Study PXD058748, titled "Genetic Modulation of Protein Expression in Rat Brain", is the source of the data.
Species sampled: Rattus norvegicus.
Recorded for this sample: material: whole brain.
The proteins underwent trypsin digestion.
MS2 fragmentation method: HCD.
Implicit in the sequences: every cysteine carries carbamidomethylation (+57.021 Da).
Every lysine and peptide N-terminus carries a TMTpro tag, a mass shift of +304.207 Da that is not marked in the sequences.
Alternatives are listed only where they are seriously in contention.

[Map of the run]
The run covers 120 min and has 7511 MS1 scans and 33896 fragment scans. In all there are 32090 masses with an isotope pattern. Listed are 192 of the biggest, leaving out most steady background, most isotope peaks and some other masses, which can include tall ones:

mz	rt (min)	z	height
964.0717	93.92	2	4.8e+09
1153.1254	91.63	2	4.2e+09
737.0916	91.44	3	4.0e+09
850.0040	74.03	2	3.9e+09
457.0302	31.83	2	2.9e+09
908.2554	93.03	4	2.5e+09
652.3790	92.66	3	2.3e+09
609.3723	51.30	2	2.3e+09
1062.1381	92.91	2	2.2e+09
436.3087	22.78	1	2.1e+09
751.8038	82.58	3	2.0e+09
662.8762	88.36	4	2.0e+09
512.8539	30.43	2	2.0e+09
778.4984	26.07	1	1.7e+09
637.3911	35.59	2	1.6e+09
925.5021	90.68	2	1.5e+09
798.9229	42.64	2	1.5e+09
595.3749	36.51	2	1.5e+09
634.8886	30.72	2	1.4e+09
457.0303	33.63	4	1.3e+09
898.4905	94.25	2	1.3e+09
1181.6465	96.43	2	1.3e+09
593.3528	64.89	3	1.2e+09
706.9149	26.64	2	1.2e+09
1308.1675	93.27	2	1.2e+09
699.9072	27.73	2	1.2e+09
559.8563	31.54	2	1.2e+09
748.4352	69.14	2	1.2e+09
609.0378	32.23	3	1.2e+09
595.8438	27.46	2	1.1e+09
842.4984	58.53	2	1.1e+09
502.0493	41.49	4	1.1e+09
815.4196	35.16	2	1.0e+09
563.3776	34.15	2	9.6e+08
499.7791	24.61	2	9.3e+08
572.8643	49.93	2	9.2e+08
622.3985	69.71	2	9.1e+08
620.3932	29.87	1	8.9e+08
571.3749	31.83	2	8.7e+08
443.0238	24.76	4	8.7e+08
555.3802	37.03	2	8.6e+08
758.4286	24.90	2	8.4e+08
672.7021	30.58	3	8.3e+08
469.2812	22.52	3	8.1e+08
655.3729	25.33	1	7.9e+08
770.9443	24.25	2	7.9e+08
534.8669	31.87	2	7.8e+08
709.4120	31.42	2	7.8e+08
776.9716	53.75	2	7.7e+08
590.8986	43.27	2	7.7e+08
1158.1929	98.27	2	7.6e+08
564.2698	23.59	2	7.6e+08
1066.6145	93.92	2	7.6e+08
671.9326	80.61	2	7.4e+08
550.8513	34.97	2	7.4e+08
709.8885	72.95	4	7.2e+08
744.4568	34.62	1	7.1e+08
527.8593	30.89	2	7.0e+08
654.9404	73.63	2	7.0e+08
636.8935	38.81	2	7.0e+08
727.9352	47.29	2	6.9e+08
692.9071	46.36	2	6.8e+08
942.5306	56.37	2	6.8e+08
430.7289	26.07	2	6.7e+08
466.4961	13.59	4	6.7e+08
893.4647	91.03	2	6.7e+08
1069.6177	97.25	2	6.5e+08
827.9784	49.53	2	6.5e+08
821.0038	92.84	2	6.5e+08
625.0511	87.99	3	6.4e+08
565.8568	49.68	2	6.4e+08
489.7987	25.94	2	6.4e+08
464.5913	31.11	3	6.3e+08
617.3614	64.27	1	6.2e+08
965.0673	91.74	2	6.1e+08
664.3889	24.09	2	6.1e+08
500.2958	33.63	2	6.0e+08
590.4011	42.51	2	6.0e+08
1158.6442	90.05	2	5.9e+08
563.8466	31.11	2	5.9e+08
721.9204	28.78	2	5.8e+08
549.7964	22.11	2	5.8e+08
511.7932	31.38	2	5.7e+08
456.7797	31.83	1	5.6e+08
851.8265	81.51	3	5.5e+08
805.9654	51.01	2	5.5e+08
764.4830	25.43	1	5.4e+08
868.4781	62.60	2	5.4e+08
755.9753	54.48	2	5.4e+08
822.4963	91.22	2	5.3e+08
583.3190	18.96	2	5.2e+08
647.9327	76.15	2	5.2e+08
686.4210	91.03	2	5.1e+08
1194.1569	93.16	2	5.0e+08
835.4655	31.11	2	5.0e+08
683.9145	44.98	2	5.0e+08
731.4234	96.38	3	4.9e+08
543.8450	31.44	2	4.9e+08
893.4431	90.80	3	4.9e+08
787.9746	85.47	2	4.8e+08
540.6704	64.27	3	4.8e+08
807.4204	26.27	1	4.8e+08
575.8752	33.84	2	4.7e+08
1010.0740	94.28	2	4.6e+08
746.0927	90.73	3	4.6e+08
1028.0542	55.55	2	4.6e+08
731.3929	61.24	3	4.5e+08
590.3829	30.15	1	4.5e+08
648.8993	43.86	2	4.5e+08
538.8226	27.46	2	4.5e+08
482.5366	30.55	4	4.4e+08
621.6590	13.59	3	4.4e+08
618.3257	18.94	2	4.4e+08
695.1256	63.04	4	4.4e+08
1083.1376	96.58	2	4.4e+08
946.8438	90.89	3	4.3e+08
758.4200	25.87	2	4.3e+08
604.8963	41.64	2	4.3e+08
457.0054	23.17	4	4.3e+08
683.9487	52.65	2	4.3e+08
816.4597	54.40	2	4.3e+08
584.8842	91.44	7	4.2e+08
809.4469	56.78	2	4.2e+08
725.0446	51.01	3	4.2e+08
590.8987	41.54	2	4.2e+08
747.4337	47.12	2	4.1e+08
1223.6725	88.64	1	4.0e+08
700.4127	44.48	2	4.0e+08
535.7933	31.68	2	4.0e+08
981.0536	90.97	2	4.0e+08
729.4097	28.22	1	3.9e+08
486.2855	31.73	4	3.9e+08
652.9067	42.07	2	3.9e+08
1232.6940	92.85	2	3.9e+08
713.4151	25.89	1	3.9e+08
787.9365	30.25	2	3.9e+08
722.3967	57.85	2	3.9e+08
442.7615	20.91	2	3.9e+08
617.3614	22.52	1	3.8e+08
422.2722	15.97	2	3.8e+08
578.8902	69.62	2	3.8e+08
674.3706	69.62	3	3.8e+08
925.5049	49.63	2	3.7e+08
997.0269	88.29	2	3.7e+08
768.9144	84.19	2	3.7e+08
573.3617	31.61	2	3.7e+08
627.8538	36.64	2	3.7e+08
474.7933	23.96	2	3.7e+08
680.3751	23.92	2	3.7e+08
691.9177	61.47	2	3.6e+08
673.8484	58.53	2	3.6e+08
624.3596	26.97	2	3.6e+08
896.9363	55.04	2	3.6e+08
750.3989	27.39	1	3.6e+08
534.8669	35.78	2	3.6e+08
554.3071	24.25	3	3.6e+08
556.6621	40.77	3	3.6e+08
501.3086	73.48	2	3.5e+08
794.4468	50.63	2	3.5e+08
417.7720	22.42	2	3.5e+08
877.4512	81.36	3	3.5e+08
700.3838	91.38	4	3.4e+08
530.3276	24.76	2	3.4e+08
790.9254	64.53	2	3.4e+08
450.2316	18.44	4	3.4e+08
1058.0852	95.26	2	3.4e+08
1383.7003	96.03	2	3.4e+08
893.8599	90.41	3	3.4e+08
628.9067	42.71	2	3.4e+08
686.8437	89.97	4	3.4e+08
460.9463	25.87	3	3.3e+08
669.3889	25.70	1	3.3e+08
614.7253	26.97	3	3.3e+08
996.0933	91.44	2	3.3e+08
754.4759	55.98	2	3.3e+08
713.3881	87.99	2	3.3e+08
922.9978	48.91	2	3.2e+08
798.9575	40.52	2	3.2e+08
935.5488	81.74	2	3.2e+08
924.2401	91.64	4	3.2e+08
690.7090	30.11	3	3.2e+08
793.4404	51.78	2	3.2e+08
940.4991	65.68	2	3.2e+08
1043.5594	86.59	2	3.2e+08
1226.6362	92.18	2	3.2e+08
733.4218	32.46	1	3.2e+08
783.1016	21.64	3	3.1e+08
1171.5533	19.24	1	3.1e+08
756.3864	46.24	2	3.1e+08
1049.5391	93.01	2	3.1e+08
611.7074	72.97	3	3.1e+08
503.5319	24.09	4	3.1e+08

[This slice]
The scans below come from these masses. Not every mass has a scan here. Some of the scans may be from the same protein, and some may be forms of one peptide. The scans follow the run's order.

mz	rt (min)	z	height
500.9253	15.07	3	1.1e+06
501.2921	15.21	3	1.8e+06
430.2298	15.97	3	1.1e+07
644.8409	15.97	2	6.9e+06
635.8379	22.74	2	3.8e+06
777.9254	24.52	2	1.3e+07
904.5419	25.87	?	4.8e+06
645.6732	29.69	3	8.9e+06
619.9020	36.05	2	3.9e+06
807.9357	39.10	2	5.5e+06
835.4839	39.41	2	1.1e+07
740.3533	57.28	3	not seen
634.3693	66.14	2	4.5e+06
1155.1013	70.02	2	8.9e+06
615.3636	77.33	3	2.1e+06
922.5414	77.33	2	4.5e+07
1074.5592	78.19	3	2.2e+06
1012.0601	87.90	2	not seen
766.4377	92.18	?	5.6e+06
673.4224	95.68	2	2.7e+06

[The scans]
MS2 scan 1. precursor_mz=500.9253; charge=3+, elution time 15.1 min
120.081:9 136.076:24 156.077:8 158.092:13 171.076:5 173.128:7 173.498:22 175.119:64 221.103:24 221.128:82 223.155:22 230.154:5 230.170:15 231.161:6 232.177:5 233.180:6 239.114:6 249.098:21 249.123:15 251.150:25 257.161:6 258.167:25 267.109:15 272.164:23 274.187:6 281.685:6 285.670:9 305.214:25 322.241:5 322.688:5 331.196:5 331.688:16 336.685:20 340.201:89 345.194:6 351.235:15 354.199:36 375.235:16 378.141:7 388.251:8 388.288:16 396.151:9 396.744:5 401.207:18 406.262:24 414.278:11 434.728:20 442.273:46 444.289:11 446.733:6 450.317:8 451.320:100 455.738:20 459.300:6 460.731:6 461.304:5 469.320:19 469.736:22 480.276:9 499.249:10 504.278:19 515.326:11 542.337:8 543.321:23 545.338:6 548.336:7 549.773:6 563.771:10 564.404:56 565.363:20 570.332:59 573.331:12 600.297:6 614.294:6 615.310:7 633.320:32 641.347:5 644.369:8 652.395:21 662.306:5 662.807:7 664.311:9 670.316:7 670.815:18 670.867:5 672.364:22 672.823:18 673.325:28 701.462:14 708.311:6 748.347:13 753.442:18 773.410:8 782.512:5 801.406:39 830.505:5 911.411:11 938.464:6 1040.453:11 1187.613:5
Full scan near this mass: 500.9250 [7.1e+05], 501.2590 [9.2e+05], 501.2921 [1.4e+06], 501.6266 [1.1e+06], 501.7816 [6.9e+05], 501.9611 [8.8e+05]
Best hit: REYDEETVR (99%)
Source protein: NAD kinase 2, mitochondrial (Nadk2, Q1HCL7)
Annotated peaks: 175.119 y1 | 633.320 y5 | 305.214 tag ion | 136.076 imm(Y) | 434.728 b4++ | 504.278 y4 | 375.235 y3 | 748.347 y6 | 158.092 y1-NH3 | 573.331 b2-NH3 | 911.411 y7 | 1040.453 y8 | 499.249 b5++ | 563.771 b6++ | 615.310 y5-H2O | 257.161 y2-NH3 | 231.161 b1++ | 274.187 y2 | 614.294 b7++
Further peaks fit a co-eluting peptide: THEEHLK (3+), giving 451.320 y1 | 543.321 b2 | 564.404 y2 | 672.364 b3 | 701.462 y3 | 801.406 b4 | 830.505 y4 | 938.464 b5

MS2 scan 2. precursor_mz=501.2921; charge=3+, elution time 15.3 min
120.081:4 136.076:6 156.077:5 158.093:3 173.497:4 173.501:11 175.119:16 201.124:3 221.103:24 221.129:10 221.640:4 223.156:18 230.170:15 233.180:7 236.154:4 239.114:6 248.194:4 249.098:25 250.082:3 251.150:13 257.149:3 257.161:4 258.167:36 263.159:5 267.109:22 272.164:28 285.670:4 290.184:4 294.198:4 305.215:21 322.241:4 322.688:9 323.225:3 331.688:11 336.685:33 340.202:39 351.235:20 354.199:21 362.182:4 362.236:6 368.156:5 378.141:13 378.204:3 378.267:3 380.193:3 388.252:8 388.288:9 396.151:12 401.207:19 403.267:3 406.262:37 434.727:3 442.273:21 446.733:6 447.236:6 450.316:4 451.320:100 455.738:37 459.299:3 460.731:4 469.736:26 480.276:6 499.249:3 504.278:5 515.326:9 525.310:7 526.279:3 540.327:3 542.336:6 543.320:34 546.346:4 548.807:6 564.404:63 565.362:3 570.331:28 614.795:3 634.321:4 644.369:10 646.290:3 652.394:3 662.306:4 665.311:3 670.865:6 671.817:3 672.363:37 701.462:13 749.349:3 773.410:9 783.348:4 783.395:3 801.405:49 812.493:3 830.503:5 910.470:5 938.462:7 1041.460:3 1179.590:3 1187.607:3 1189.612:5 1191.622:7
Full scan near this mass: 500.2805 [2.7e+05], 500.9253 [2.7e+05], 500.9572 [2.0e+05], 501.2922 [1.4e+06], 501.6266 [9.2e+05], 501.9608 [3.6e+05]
Best hit: THEEHLK (99%)
Source protein: Plectin (Plec, P30427)
Annotated peaks: 451.320 y1 | 564.404 y2 | 801.405 b4 | 406.262 b1 | 672.363 b3 | 543.320 b2 | 336.685 b3++ | 272.164 b2++ | 469.736 b5++ | 249.098 internal HE-H2O | 267.109 internal HE | 305.215 tag ion | 351.235 y3++ | 401.207 b4++ | 223.156 internal HL-CO | 378.141 internal HEE-H2O | 701.462 y3 | 251.150 internal HL | 396.151 internal HEE | 644.369 a3 | 773.410 a4 | 515.326 a2 | 525.310 b2-H2O | 938.462 b5 | 239.114 internal HE-CO | 548.807 y6++ | 480.276 y5++ | 830.503 y4 | 910.470 a5 | 263.159 b2-H2O++ | 362.182 internal EHL-H2O | 460.731 b5-H2O++ | 812.493 y4-H2O | 526.279 b6++ | 783.395 b4-H2O | 378.267 a1 | 380.193 internal EHL

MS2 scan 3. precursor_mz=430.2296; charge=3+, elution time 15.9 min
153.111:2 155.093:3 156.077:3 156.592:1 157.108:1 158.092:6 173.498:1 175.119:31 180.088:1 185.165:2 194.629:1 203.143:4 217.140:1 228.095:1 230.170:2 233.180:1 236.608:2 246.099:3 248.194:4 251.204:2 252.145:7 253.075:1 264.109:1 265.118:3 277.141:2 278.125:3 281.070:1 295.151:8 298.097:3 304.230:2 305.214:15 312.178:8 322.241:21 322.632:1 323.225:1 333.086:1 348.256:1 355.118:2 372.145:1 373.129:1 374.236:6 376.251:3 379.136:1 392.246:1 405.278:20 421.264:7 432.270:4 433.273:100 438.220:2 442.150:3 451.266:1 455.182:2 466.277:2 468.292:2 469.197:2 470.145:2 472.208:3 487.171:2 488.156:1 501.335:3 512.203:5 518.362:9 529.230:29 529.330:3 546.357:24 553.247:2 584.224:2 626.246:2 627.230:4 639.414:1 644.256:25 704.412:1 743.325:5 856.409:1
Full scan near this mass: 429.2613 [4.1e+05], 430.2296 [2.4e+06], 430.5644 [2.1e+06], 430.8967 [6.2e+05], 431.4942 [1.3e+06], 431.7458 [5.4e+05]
Best hit: QLVDGCHR (99%)
Source protein: Alpha-1-syntrophin (Snta1, A0A8J8Y1B9)
Annotated peaks: 433.273 b1 | 175.119 y1 | 529.230 y4 | 644.256 y5 | 546.357 b2 | 405.278 a1 | 305.214 tag ion | 518.362 a2 | 295.151 y2-NH3 | 312.178 y2 | 158.092 y1-NH3 | 743.325 y6 | 512.203 y4-NH3 | 627.230 y5-NH3 | 472.208 y3 | 265.118 y4++ | 529.330 b2-NH3 | 298.097 internal CH | 355.118 internal GCH | 470.145 internal DGCH | 455.182 y3-NH3 | 236.608 y3++ | 626.246 y5-H2O | 156.592 y2++ | 228.095 y3-NH3++ | 157.108 y1-H2O | 333.086 internal DGC | 856.409 y7 | 322.632 y5++

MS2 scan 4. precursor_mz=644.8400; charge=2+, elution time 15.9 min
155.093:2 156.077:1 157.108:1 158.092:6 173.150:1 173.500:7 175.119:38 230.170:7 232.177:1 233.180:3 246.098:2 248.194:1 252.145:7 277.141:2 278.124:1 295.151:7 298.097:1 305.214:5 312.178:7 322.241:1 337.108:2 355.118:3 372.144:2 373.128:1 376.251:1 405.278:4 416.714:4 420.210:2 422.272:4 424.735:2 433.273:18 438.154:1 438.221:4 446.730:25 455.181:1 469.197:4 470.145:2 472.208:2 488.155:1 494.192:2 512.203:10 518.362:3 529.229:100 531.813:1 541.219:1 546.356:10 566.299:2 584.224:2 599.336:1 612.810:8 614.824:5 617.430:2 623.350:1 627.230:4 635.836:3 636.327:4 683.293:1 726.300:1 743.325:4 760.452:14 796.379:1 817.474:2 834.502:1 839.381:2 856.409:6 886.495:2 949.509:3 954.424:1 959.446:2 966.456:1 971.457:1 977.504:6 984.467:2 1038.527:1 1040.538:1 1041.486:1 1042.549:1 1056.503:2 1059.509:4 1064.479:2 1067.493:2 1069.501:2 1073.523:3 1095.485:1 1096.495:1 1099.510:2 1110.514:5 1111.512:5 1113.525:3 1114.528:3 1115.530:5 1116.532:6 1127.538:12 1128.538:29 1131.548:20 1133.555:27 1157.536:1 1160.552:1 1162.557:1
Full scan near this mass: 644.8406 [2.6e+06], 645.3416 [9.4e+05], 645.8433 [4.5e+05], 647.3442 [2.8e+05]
The same neutral mass as scan 3, at another charge and at about the same time. Recurring here: scan 3's b1, b2, y1, y2, y3, y4, y6 and y7.
Best hit: QLVDGCHR (99%)
Source protein: Alpha-1-syntrophin (Snta1, A0A8J8Y1B9)
Annotated peaks: 529.229 y4 | 175.119 y1 | 433.273 b1 | 760.452 b4 | 546.356 b2 | 512.203 y4-NH3 | 312.178 y2 | 295.151 y2-NH3 | 977.504 b6 | 158.092 y1-NH3 | 856.409 y7 | 305.214 tag ion | 636.327 parent-NH3++ | 627.230 y5-NH3 | 405.278 a1 | 743.325 y6 | 635.836 parent-H2O++ | 949.509 a6 | 355.118 internal GCH | 518.362 a2 | 617.430 a3 | 817.474 b5 | 470.145 internal DGCH | 839.381 y7-NH3 | 472.208 y3 | 455.181 y3-NH3 | 298.097 internal CH | 157.108 y1-H2O | 726.300 y6-NH3

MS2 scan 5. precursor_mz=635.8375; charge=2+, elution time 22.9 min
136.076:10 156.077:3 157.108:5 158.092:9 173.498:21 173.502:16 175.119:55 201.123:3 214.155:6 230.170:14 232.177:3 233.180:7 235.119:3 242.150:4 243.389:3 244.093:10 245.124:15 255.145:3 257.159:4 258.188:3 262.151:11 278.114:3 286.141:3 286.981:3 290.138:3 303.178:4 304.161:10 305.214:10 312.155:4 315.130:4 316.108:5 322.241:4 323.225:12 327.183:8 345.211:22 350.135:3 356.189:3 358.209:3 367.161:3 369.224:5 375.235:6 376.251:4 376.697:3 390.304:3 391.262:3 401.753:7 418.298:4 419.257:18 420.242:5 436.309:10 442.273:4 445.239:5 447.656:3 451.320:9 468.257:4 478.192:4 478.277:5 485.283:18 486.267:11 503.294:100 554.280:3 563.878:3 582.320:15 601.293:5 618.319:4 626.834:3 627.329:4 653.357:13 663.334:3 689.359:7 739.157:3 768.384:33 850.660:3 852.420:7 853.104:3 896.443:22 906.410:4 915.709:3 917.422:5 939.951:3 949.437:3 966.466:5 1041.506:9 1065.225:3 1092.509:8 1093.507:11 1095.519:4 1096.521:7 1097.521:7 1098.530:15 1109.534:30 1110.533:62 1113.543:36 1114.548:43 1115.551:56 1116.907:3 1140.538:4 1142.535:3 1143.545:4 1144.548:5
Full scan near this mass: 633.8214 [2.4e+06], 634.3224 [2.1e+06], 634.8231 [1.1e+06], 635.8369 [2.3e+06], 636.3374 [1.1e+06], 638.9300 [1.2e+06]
Best hit: NYADQISR (99%)
Source protein: C-Jun-amino-terminal kinase-interacting protein 4 (Spag9, A0A0G2K6E8)
Annotated peaks: 503.294 y4 | 175.119 y1 | 768.384 b4 | 896.443 b5 | 419.257 b1 | 485.283 y4-H2O | 245.124 y2-NH3 | 582.320 b2 | 653.357 b3 | 486.267 y4-NH3 | 262.151 y2 | 305.214 tag ion | 136.076 imm(Y) | 158.092 y1-NH3 | 852.420 y7 | 689.359 y6 | 375.235 y3 | 601.293 y5-NH3 | 157.108 y1-H2O | 478.192 internal YADQ | 627.329 parent-NH3++ | 315.130 internal ADQ | 618.319 y5 | 358.209 y3-NH3 | 626.834 parent-H2O++ | 350.135 internal YAD | 391.262 a1

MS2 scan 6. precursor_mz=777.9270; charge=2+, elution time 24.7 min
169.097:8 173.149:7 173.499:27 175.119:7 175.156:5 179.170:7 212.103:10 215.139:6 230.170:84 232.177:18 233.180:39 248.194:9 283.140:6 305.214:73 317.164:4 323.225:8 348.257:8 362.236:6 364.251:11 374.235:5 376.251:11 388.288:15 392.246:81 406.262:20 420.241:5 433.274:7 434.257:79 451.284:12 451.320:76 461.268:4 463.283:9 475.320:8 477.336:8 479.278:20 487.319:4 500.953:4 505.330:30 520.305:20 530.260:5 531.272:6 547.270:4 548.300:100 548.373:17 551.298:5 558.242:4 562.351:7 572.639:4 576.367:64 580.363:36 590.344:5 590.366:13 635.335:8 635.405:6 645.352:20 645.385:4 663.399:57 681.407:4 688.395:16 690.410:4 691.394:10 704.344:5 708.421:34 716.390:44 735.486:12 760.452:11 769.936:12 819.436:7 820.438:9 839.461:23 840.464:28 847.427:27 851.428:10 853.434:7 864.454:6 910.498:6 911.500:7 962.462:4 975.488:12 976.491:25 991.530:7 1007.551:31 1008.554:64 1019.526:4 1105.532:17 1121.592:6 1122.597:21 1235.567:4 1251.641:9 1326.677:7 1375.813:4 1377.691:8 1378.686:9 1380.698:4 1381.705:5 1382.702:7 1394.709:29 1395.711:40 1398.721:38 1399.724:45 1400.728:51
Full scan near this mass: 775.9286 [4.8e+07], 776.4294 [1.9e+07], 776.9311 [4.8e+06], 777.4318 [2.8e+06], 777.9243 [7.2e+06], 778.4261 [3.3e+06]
Best hit: ENPAMQEK (99%)
Source protein: C-Jun-amino-terminal kinase-interacting protein 4 (Spag9, A0A0G2K6E8)
Annotated peaks: 548.300 b2 | 434.257 b1 | 451.320 y1 | 305.214 tag ion | 716.390 b4 | 580.363 y2 | 708.421 y3 | 1007.551 y6 | 847.427 b5 | 839.461 y4 | 406.262 a1 | 645.352 b3 | 520.305 a2 | 688.395 a4 | 975.488 b6 | 691.394 y3-NH3 | 562.351 y2-H2O | 911.500 y5 iso1 | 819.436 a5 | 1121.592 y7 | 283.140 internal NPA | 910.498 y5 | 531.272 b2-NH3 | 690.410 y3-H2O

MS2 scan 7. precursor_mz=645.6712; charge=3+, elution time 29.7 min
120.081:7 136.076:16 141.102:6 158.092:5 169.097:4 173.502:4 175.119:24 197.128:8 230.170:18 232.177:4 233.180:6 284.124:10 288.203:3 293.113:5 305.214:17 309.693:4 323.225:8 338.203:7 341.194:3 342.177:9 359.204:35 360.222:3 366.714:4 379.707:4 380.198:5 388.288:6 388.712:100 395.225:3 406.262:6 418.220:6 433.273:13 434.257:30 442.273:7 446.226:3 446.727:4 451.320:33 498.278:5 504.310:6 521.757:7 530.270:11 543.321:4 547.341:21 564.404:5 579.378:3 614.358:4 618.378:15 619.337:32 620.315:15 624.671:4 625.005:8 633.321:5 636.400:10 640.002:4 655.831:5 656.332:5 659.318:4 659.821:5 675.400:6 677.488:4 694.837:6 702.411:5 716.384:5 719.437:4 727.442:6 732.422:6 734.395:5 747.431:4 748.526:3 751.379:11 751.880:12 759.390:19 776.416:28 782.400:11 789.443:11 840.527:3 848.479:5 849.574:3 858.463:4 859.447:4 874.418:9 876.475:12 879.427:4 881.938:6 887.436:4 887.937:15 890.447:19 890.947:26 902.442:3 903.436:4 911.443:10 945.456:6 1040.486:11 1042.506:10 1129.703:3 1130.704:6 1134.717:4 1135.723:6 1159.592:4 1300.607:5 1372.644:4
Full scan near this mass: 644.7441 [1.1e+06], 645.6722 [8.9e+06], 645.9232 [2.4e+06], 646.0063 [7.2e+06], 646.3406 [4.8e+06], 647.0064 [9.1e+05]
Best hit: ELAGGGSPADGGFRPSR (99%)
Source protein: NAD kinase 2, mitochondrial (Nadk2, Q1HCL7)
Annotated peaks: 388.712 y7++ | 359.204 y3 | 434.257 b1 | 776.416 y7 | 175.119 y1 | 547.341 b2 | 759.390 y7-NH3 | 305.214 tag ion | 618.378 b3 | 876.475 b7 | 751.880 y16++ iso1 | 789.443 b6 | 530.270 y10++ | 751.379 y16++ | 284.124 internal PAD | 1042.506 y10-NH3 | 342.177 y3-NH3 | 874.418 y8-NH3 | 120.081 imm(F) | 521.757 y10-NH3++ | 694.837 y15++ | 406.262 a1 | 675.400 b4 | 945.456 y9-NH3 | 141.102 internal PA-CO | 418.220 internal GGFR | 732.422 b5 | 1300.607 y14-NH3 | 848.479 a7 | 158.092 y1-NH3 | 659.821 y14++ iso1 | 380.198 y7-NH3++ | 498.278 y4-NH3 | 1159.592 b10 | 640.002 parent-NH3+++ | 169.097 internal PA | 379.707 y7-H2O++ | 858.463 b7-H2O | 659.318 y14++ | 341.194 y3-H2O | 446.226 y8++

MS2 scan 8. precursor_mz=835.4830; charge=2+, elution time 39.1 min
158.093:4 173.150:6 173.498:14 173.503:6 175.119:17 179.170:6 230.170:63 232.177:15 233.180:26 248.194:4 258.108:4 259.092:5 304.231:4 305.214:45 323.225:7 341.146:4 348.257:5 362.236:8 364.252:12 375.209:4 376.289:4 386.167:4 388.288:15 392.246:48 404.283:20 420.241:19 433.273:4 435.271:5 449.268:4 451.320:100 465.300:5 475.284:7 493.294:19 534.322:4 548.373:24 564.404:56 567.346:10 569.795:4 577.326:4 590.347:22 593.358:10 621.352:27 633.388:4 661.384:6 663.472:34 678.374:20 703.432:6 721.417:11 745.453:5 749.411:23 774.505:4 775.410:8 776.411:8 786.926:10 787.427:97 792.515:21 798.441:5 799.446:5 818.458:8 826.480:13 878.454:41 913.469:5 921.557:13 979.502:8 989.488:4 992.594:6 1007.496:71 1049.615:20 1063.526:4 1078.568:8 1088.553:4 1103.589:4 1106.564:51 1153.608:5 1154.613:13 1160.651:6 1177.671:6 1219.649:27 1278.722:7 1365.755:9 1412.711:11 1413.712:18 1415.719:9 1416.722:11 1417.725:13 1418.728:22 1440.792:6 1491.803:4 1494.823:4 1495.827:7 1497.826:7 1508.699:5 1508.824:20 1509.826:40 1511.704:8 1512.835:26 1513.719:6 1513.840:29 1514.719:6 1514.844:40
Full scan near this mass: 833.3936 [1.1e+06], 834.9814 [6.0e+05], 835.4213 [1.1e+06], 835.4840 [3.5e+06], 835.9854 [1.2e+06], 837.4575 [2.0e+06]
Best hit: STQGAEEVLK (99%)
Source protein: Plectin (Plec, P30427)
Annotated peaks: 451.320 y1 | 1007.496 b7 | 564.404 y2 | 1106.564 b8 | 392.246 b1 | 305.214 tag ion | 878.454 b6 | 663.472 y3 | 1219.649 b9 | 621.352 b3 | 749.411 b5 | 792.515 y4 | 678.374 b4 | 1049.615 y7 | 493.294 b2 | 826.480 parent-H2O++ | 921.557 y5 | 364.252 a1 | 721.417 a5 | 593.358 a3 | 979.502 a7 | 1078.568 a8 | 1278.722 y9 | 475.284 b2-H2O | 1160.651 y8-NH3 | 1177.671 y8 | 992.594 y6 | 465.300 a2 | 259.092 internal EE | 258.108 internal GAE | 1088.553 b8-H2O | 989.488 b7-H2O | 774.505 y4-H2O | 386.167 internal QGAE

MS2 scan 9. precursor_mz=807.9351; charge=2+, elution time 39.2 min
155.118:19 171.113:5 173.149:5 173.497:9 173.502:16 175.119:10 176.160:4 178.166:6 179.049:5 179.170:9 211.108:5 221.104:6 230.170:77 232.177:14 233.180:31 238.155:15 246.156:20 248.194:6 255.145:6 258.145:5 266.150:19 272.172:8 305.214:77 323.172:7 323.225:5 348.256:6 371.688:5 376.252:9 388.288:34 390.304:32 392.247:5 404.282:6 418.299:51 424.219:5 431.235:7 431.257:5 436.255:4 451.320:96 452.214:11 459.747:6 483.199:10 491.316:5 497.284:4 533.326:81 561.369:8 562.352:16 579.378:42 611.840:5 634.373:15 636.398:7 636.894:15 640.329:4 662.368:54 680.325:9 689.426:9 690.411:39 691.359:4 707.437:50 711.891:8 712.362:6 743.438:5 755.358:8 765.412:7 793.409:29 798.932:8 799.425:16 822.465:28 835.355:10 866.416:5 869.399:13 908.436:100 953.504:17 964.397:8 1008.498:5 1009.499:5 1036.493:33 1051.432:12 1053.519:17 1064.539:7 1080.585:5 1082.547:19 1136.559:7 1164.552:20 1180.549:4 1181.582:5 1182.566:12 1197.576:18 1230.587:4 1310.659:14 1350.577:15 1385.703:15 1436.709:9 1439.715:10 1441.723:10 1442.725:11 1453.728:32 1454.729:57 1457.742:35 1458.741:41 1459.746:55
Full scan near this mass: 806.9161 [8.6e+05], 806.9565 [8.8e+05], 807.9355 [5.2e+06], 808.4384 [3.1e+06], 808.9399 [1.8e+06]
Best hit: LDEMDQQK (99%)
Source protein: Epidermal growth factor receptor pathway substrate 15-like 1 (Eps15l1, A0A0G2QC53)
Annotated peaks: 908.436 b5 | 451.320 y1 | 533.326 b2 | 305.214 tag ion | 662.368 b3 | 418.299 b1 | 707.437 y3 | 579.378 y2 | 690.411 y3-NH3 | 1036.493 b6 | 390.304 a1 | 793.409 b4 | 822.465 y4 | 1164.552 b7 | 1082.547 y6 | 1197.576 y7 | 953.504 y5 | 562.352 y2-NH3 | 799.425 parent-NH3++ | 634.373 a3 | 689.426 y3-H2O | 561.369 y2-H2O | 798.932 parent-H2O++ | 1064.539 y6-H2O | 765.412 a4 | 1136.559 a7 | 1009.499 a6 iso1 | 1008.498 a6 | 1180.549 y7-NH3

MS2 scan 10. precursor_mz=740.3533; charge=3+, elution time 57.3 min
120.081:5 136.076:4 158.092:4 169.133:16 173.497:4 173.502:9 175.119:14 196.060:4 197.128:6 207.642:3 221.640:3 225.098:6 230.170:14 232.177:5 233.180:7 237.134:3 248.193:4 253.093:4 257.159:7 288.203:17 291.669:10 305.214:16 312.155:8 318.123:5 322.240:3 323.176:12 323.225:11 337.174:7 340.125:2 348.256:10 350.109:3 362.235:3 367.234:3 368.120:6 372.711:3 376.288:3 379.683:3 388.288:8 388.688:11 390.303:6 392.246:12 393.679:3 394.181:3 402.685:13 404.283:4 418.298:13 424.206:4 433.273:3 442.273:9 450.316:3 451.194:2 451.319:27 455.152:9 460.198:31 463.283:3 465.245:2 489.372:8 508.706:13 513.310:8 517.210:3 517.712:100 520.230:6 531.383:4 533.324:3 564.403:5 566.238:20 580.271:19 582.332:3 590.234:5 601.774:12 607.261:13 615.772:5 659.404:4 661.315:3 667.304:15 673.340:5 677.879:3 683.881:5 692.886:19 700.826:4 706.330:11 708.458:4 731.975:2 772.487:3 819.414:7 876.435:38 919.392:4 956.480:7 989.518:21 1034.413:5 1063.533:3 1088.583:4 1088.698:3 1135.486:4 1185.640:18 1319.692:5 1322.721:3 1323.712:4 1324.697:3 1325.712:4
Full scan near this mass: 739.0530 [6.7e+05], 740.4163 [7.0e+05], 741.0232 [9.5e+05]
Best hit: CDSHDDPVLGLVSGQCR (99%)
Source protein: Laminin subunit beta-2 (Lamb2, P15800)
Annotated peaks: 517.712 b6++ | 876.435 y8 | 460.198 b5++ | 989.518 y9 | 566.238 b7++ | 580.271 b2 | 1185.640 y11 | 169.133 internal PV-CO | 305.214 tag ion | 667.304 b3 | 175.119 y1 | 607.261 y5 | 402.685 b4++ | 508.706 b6-H2O++ | 706.330 y6 | 455.152 internal DSHD | 312.155 internal DPV | 819.414 y7 | 225.098 internal SH | 197.128 internal PV | 520.230 y4 | 368.120 internal HDD | 615.772 b8++ | 318.123 y2-NH3 | 1034.413 b6 | 590.234 y5-NH3 | 919.392 b5 | 253.093 internal HD | 158.092 y1-NH3 | 700.826 b10++ | 1088.583 y10 | 393.679 b4-H2O++ | 367.234 internal PVLG | 340.125 internal DSH | 465.245 b1 | 451.194 b5-H2O++

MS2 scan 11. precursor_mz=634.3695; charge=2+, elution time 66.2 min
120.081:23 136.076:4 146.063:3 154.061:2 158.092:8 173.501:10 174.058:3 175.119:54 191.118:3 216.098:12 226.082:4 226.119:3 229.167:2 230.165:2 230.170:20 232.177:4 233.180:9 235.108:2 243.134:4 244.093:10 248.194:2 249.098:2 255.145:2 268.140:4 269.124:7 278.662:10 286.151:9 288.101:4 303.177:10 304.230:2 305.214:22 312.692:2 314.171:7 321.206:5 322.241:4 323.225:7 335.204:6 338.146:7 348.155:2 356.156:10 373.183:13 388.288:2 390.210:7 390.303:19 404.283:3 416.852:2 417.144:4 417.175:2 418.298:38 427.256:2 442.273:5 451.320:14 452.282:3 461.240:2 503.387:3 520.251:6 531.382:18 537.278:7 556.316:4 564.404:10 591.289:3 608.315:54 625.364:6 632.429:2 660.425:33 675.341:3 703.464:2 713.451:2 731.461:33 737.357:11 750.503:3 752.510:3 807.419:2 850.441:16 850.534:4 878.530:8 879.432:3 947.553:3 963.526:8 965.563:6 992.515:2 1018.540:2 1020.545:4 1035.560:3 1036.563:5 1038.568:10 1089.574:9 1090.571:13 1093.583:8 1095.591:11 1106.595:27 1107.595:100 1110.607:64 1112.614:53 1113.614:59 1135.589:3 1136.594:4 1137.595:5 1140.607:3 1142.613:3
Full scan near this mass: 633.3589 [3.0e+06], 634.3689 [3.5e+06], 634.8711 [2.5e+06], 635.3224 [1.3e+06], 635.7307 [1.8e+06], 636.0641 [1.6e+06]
Best hit: LIEAFSQR (99%)
Source protein: IQ motif and SEC7 domain-containing protein 1 (Iqsec1, A0A0G2JUG7) (or a close relative)
Annotated peaks: 175.119 y1 | 608.315 y5 | 418.298 b1 | 660.425 b3 | 731.461 b4 | 120.081 imm(F) | 305.214 tag ion | 390.303 a1 | 531.382 b2 | 850.441 y7 | 373.183 y3-NH3 | 737.357 y6 | 303.177 y2 | 286.151 y2-NH3 | 878.530 b5 | 158.092 y1-NH3 | 390.210 y3 | 314.171 internal IEA | 537.278 y4 | 965.563 b6 | 520.251 y4-NH3 | 625.364 parent-H2O++ | 850.534 a5 | 503.387 a2 | 947.553 b6-H2O | 591.289 y5-NH3 | 632.429 a3 | 713.451 b4-H2O | 461.240 internal IEAF | 703.464 a4 | 348.155 internal EAF

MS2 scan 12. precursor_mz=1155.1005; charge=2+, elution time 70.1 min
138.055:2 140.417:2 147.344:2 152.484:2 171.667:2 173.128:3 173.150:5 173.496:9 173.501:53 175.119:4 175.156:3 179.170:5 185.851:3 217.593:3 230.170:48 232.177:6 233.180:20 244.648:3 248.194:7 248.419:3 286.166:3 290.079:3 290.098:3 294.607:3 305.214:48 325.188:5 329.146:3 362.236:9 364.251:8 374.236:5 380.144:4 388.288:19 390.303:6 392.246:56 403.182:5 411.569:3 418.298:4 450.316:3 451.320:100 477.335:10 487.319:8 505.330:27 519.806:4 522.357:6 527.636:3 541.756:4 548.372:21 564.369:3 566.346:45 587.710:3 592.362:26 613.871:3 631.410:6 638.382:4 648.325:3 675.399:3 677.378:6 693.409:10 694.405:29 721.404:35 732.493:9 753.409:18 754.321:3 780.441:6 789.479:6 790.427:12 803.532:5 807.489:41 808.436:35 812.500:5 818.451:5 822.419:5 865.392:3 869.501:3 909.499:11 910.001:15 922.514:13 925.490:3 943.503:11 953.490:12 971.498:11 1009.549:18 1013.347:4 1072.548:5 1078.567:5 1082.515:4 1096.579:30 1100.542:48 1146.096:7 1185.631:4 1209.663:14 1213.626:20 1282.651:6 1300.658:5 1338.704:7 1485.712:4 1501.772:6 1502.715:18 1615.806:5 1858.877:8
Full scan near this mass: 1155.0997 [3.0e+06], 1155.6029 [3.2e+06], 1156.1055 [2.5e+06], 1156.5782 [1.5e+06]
Best hit: SLSESYELSSDLQDK (99%)
Source protein: IQ motif and SEC7 domain-containing protein 1 (Iqsec1, A0A0G2JUG7)
Annotated peaks: 451.320 y1 | 392.246 b1 | 305.214 tag ion | 1100.542 b7 | 566.346 y2 | 807.489 y4 | 721.404 b4 | 808.436 b5 | 1096.579 y7 | 694.405 y3 | 505.330 b2 | 592.362 b3 | 1213.626 b8 | 1502.715 b11 | 1009.549 y6 | 1209.663 y8 | 922.514 y5 | 790.427 b5-H2O | 953.490 b6-H2O | 971.498 b6 | 943.503 a6 | 477.335 a2 | 693.409 a4 | 487.319 b2-H2O | 364.251 a1 | 1858.877 b14 | 1146.096 parent-H2O++ | 1338.704 y9 | 1501.772 y10 | 789.479 y4-H2O | 677.378 y3-NH3 | 1282.651 b9-H2O | 780.441 a5 | 1072.548 a7 | 403.182 internal LSSD | 1615.806 b12 | 1300.658 b9 | 1078.567 y7-H2O | 380.144 internal ESY | 1185.631 a8 | 564.369 a3 | 290.098 internal SSD

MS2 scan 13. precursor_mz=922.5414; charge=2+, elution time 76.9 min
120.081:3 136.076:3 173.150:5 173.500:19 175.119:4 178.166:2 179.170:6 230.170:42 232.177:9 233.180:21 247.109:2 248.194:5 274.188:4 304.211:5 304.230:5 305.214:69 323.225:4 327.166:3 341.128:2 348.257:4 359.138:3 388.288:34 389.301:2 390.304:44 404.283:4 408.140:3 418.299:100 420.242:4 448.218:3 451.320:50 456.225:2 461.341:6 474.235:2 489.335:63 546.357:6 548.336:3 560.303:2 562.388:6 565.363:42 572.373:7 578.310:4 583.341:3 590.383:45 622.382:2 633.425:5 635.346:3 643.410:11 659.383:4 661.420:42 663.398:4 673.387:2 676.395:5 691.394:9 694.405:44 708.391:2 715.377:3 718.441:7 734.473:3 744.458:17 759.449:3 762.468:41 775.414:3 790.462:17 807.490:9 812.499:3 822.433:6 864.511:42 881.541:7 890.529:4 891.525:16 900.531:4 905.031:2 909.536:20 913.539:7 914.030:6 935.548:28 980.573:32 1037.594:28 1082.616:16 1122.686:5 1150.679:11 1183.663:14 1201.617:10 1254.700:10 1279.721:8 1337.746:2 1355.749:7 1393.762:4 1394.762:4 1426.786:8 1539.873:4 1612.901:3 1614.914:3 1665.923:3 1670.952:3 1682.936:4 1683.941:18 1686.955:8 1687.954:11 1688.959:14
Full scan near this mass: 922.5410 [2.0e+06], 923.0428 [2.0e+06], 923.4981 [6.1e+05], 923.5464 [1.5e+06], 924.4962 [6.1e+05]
Best hit: LATATFAGIENK (99%)
Source protein: Solute carrier family 25 member 12 (Slc25a12, A0A8W1B2M1)
Annotated peaks: 418.299 b1 | 305.214 tag ion | 489.335 b2 | 451.320 y1 | 590.383 b3 | 694.405 y3 | 390.304 a1 | 661.420 b4 | 864.511 y5 | 565.363 y2 | 762.468 b5 | 980.573 b7 | 1037.594 b8 | 935.548 y6 | 909.536 b6 | 790.462 y4-NH3 | 744.458 b5-H2O | 1082.616 y7 | 891.525 b6-H2O | 1183.663 y8 | 1150.679 b9 | 643.410 b4-H2O | 1254.700 y9 | 807.490 y4 | 1426.786 y11 | 1279.721 b10 | 913.539 parent-H2O++ | 1355.749 y10 | 881.541 a6 | 572.373 b3-H2O | 562.388 a3 | 914.030 parent-NH3++ | 461.341 a2 | 1122.686 a9 | 633.425 a4 | 676.395 y3-H2O | 1394.762 b11 iso1 | 1393.762 b11 | 734.473 a5 | 548.336 y2-NH3 | 120.081 imm(F) | 1337.746 y10-H2O

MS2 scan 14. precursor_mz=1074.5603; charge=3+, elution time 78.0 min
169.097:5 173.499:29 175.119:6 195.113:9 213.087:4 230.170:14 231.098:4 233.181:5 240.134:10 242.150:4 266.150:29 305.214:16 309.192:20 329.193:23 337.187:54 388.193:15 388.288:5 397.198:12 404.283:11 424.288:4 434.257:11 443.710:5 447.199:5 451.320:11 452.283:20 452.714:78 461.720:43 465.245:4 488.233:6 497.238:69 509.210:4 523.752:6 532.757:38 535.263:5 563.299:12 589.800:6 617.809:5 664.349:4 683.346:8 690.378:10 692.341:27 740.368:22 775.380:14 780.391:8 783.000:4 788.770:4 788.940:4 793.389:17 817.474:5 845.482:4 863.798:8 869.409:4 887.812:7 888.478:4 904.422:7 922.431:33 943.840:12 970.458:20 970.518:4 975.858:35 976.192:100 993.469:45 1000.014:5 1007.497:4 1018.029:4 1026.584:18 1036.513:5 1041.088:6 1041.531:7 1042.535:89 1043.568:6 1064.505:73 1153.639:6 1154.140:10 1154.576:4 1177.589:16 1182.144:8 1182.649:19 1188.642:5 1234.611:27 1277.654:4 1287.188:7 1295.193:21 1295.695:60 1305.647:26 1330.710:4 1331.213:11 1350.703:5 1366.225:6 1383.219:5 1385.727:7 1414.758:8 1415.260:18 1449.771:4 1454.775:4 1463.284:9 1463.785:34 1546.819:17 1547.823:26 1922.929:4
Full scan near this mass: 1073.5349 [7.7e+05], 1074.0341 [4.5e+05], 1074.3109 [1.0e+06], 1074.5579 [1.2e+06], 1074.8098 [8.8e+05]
Best hit: CEGGVDAALQYAKDM(ox)ARYM(ox)K (90%)
Source protein: Rho GTPase activating protein 45 (Arhgap45, A0ABK0L8V3)
Annotated peaks: 1064.505 b8 | 993.469 b7 | 922.431 b6 | 1305.647 b10 | 305.214 tag ion | 1177.589 b9 | 451.320 y1 | 904.422 b6-H2O | 1036.513 a8 | 1277.654 a10 | 465.245 b1

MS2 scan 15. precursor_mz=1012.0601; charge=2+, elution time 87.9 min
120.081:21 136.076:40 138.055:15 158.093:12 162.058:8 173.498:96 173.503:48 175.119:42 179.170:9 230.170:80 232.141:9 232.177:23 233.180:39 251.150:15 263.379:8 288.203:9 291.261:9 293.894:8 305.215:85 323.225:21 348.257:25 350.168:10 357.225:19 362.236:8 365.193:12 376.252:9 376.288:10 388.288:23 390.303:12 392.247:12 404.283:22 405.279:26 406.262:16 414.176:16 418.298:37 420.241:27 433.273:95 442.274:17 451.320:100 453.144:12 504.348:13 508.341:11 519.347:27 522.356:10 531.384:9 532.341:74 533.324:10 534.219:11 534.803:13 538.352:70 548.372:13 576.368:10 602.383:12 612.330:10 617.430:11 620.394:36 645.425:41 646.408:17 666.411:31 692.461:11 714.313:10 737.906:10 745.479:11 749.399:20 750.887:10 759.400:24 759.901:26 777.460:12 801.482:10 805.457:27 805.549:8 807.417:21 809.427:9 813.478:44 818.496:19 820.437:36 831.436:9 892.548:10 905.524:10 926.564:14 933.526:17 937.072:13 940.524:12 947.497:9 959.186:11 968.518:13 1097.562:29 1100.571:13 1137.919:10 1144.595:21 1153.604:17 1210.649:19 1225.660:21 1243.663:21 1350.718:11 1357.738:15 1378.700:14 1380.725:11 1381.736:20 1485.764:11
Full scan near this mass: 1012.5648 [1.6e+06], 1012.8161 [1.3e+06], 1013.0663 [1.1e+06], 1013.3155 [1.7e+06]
Best hit: QVLCYELFQSK (99%)
Source protein: Serine/threonine-protein kinase MRCK alpha (Cdc42bpa, O54874)
Annotated peaks: 451.320 y1 | 433.273 b1 | 305.215 tag ion | 532.341 b2 | 538.352 y2 | 813.478 y4 | 645.425 b3 | 136.076 imm(Y) | 666.411 y3 | 1097.562 b6 | 805.457 b4 | 405.279 a1 | 120.081 imm(F) | 1210.649 b7 | 926.564 y5 | 1378.700 y8 | 968.518 b5 | 504.348 a2 | 453.144 internal CYE | 940.524 a5 | 777.460 a4 | 1485.764 b9 | 617.430 a3

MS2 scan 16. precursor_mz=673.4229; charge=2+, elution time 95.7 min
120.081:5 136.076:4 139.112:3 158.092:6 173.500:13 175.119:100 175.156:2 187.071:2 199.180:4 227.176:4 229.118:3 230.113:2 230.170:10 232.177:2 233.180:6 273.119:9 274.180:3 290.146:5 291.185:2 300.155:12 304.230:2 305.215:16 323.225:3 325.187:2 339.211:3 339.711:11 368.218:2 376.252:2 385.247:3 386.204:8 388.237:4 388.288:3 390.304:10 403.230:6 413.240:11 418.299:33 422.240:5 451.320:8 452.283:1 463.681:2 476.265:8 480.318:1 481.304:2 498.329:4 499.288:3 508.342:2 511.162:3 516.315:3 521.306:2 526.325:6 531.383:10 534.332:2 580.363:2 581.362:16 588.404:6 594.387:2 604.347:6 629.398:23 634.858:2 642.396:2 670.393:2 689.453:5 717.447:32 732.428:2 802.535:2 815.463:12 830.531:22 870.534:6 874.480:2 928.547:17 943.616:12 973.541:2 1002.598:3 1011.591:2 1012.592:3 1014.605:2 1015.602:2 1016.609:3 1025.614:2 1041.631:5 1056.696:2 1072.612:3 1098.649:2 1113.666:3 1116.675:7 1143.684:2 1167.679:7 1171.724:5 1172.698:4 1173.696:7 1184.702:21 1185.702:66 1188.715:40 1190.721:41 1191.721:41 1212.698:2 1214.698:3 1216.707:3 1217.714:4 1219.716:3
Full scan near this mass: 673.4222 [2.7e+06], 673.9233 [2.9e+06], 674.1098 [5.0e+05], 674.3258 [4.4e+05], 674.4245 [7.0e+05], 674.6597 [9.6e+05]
Best hit: LLGELLLDR (80%); alternatively LLGELILDR (15%)
Leucine and isoleucine cannot be told apart here.
Source protein: Calcium binding protein 39 (Cab39, A0A0G2JZH0)
Annotated peaks (top candidate): 175.119 y1 | 418.299 b1 | 717.447 b4 | 629.398 y5 | 830.531 b5 | 928.547 y8 | 305.215 tag ion | 815.463 y7 | 300.155 internal LGE | 943.616 b6 | 413.240 internal LGEL | 531.383 b2 | 390.304 a1 | 273.119 y2-NH3 | 386.204 y3-NH3 | 588.404 b3 | 158.092 y1-NH3 | 403.230 y3 | 290.146 y2 | 1171.724 b8 | 689.453 a4 | 516.315 y4 | 499.288 y4-NH3 | 802.535 a5 | 1056.696 b7

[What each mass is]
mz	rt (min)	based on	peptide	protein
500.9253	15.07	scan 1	REYDEETVR	Nadk2
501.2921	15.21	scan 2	THEEHLK	Plec
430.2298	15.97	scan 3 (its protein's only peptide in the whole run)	QLVDGCHR	Snta1 (rests on one peptide)
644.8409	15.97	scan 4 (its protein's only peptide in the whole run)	QLVDGCHR	Snta1 (rests on one peptide)
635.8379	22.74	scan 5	NYADQISR	Spag9
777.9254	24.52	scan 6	ENPAMQEK	Spag9
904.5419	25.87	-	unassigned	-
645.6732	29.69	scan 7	ELAGGGSPADGGFRPSR	Nadk2
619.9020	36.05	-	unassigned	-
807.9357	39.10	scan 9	LDEMDQQK	Eps15l1
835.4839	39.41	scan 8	STQGAEEVLK	Plec
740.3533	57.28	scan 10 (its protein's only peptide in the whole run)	CDSHDDPVLGLVSGQCR	Lamb2 (rests on one peptide)
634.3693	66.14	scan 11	LIEAFSQR	Iqsec1 (or a close relative)
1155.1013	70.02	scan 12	SLSESYELSSDLQDK	Iqsec1
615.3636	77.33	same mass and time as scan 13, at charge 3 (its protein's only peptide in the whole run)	LATATFAGIENK	Slc25a12 (rests on one peptide)
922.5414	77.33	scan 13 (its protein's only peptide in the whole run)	LATATFAGIENK	Slc25a12 (rests on one peptide)
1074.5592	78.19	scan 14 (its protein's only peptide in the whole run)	CEGGVDAALQYAKDM(ox)ARYM(ox)K	Arhgap45 (rests on one peptide)
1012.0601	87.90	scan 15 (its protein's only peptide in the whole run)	QVLCYELFQSK	Cdc42bpa (rests on one peptide)
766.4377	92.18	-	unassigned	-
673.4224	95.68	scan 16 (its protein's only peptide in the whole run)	LLGELLLDR (I or L uncertain)	Cab39 (rests on one peptide)

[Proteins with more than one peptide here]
- Scans 1 and 7: 2 peptides of NAD kinase 2, mitochondrial (Nadk2, Q1HCL7). These scans cover residues 37-53 and 125-133 of its 425 residues.
- Scans 2 and 8: 2 peptides of Plectin (Plec, P30427). These scans cover residues 1237-1253 of its 4687 residues.
- Scans 5 and 6: 2 peptides of C-Jun-amino-terminal kinase-interacting protein 4 (Spag9, A0A0G2K6E8). These scans cover residues 137-144 and 544-551 of its 1352 residues.
- Scans 11 and 12: 2 peptides of IQ motif and SEC7 domain-containing protein 1 (Iqsec1, A0A0G2JUG7). These scans cover residues 105-119 and 626-633 of its 962 residues. 1 of the peptides could also come from a close relative.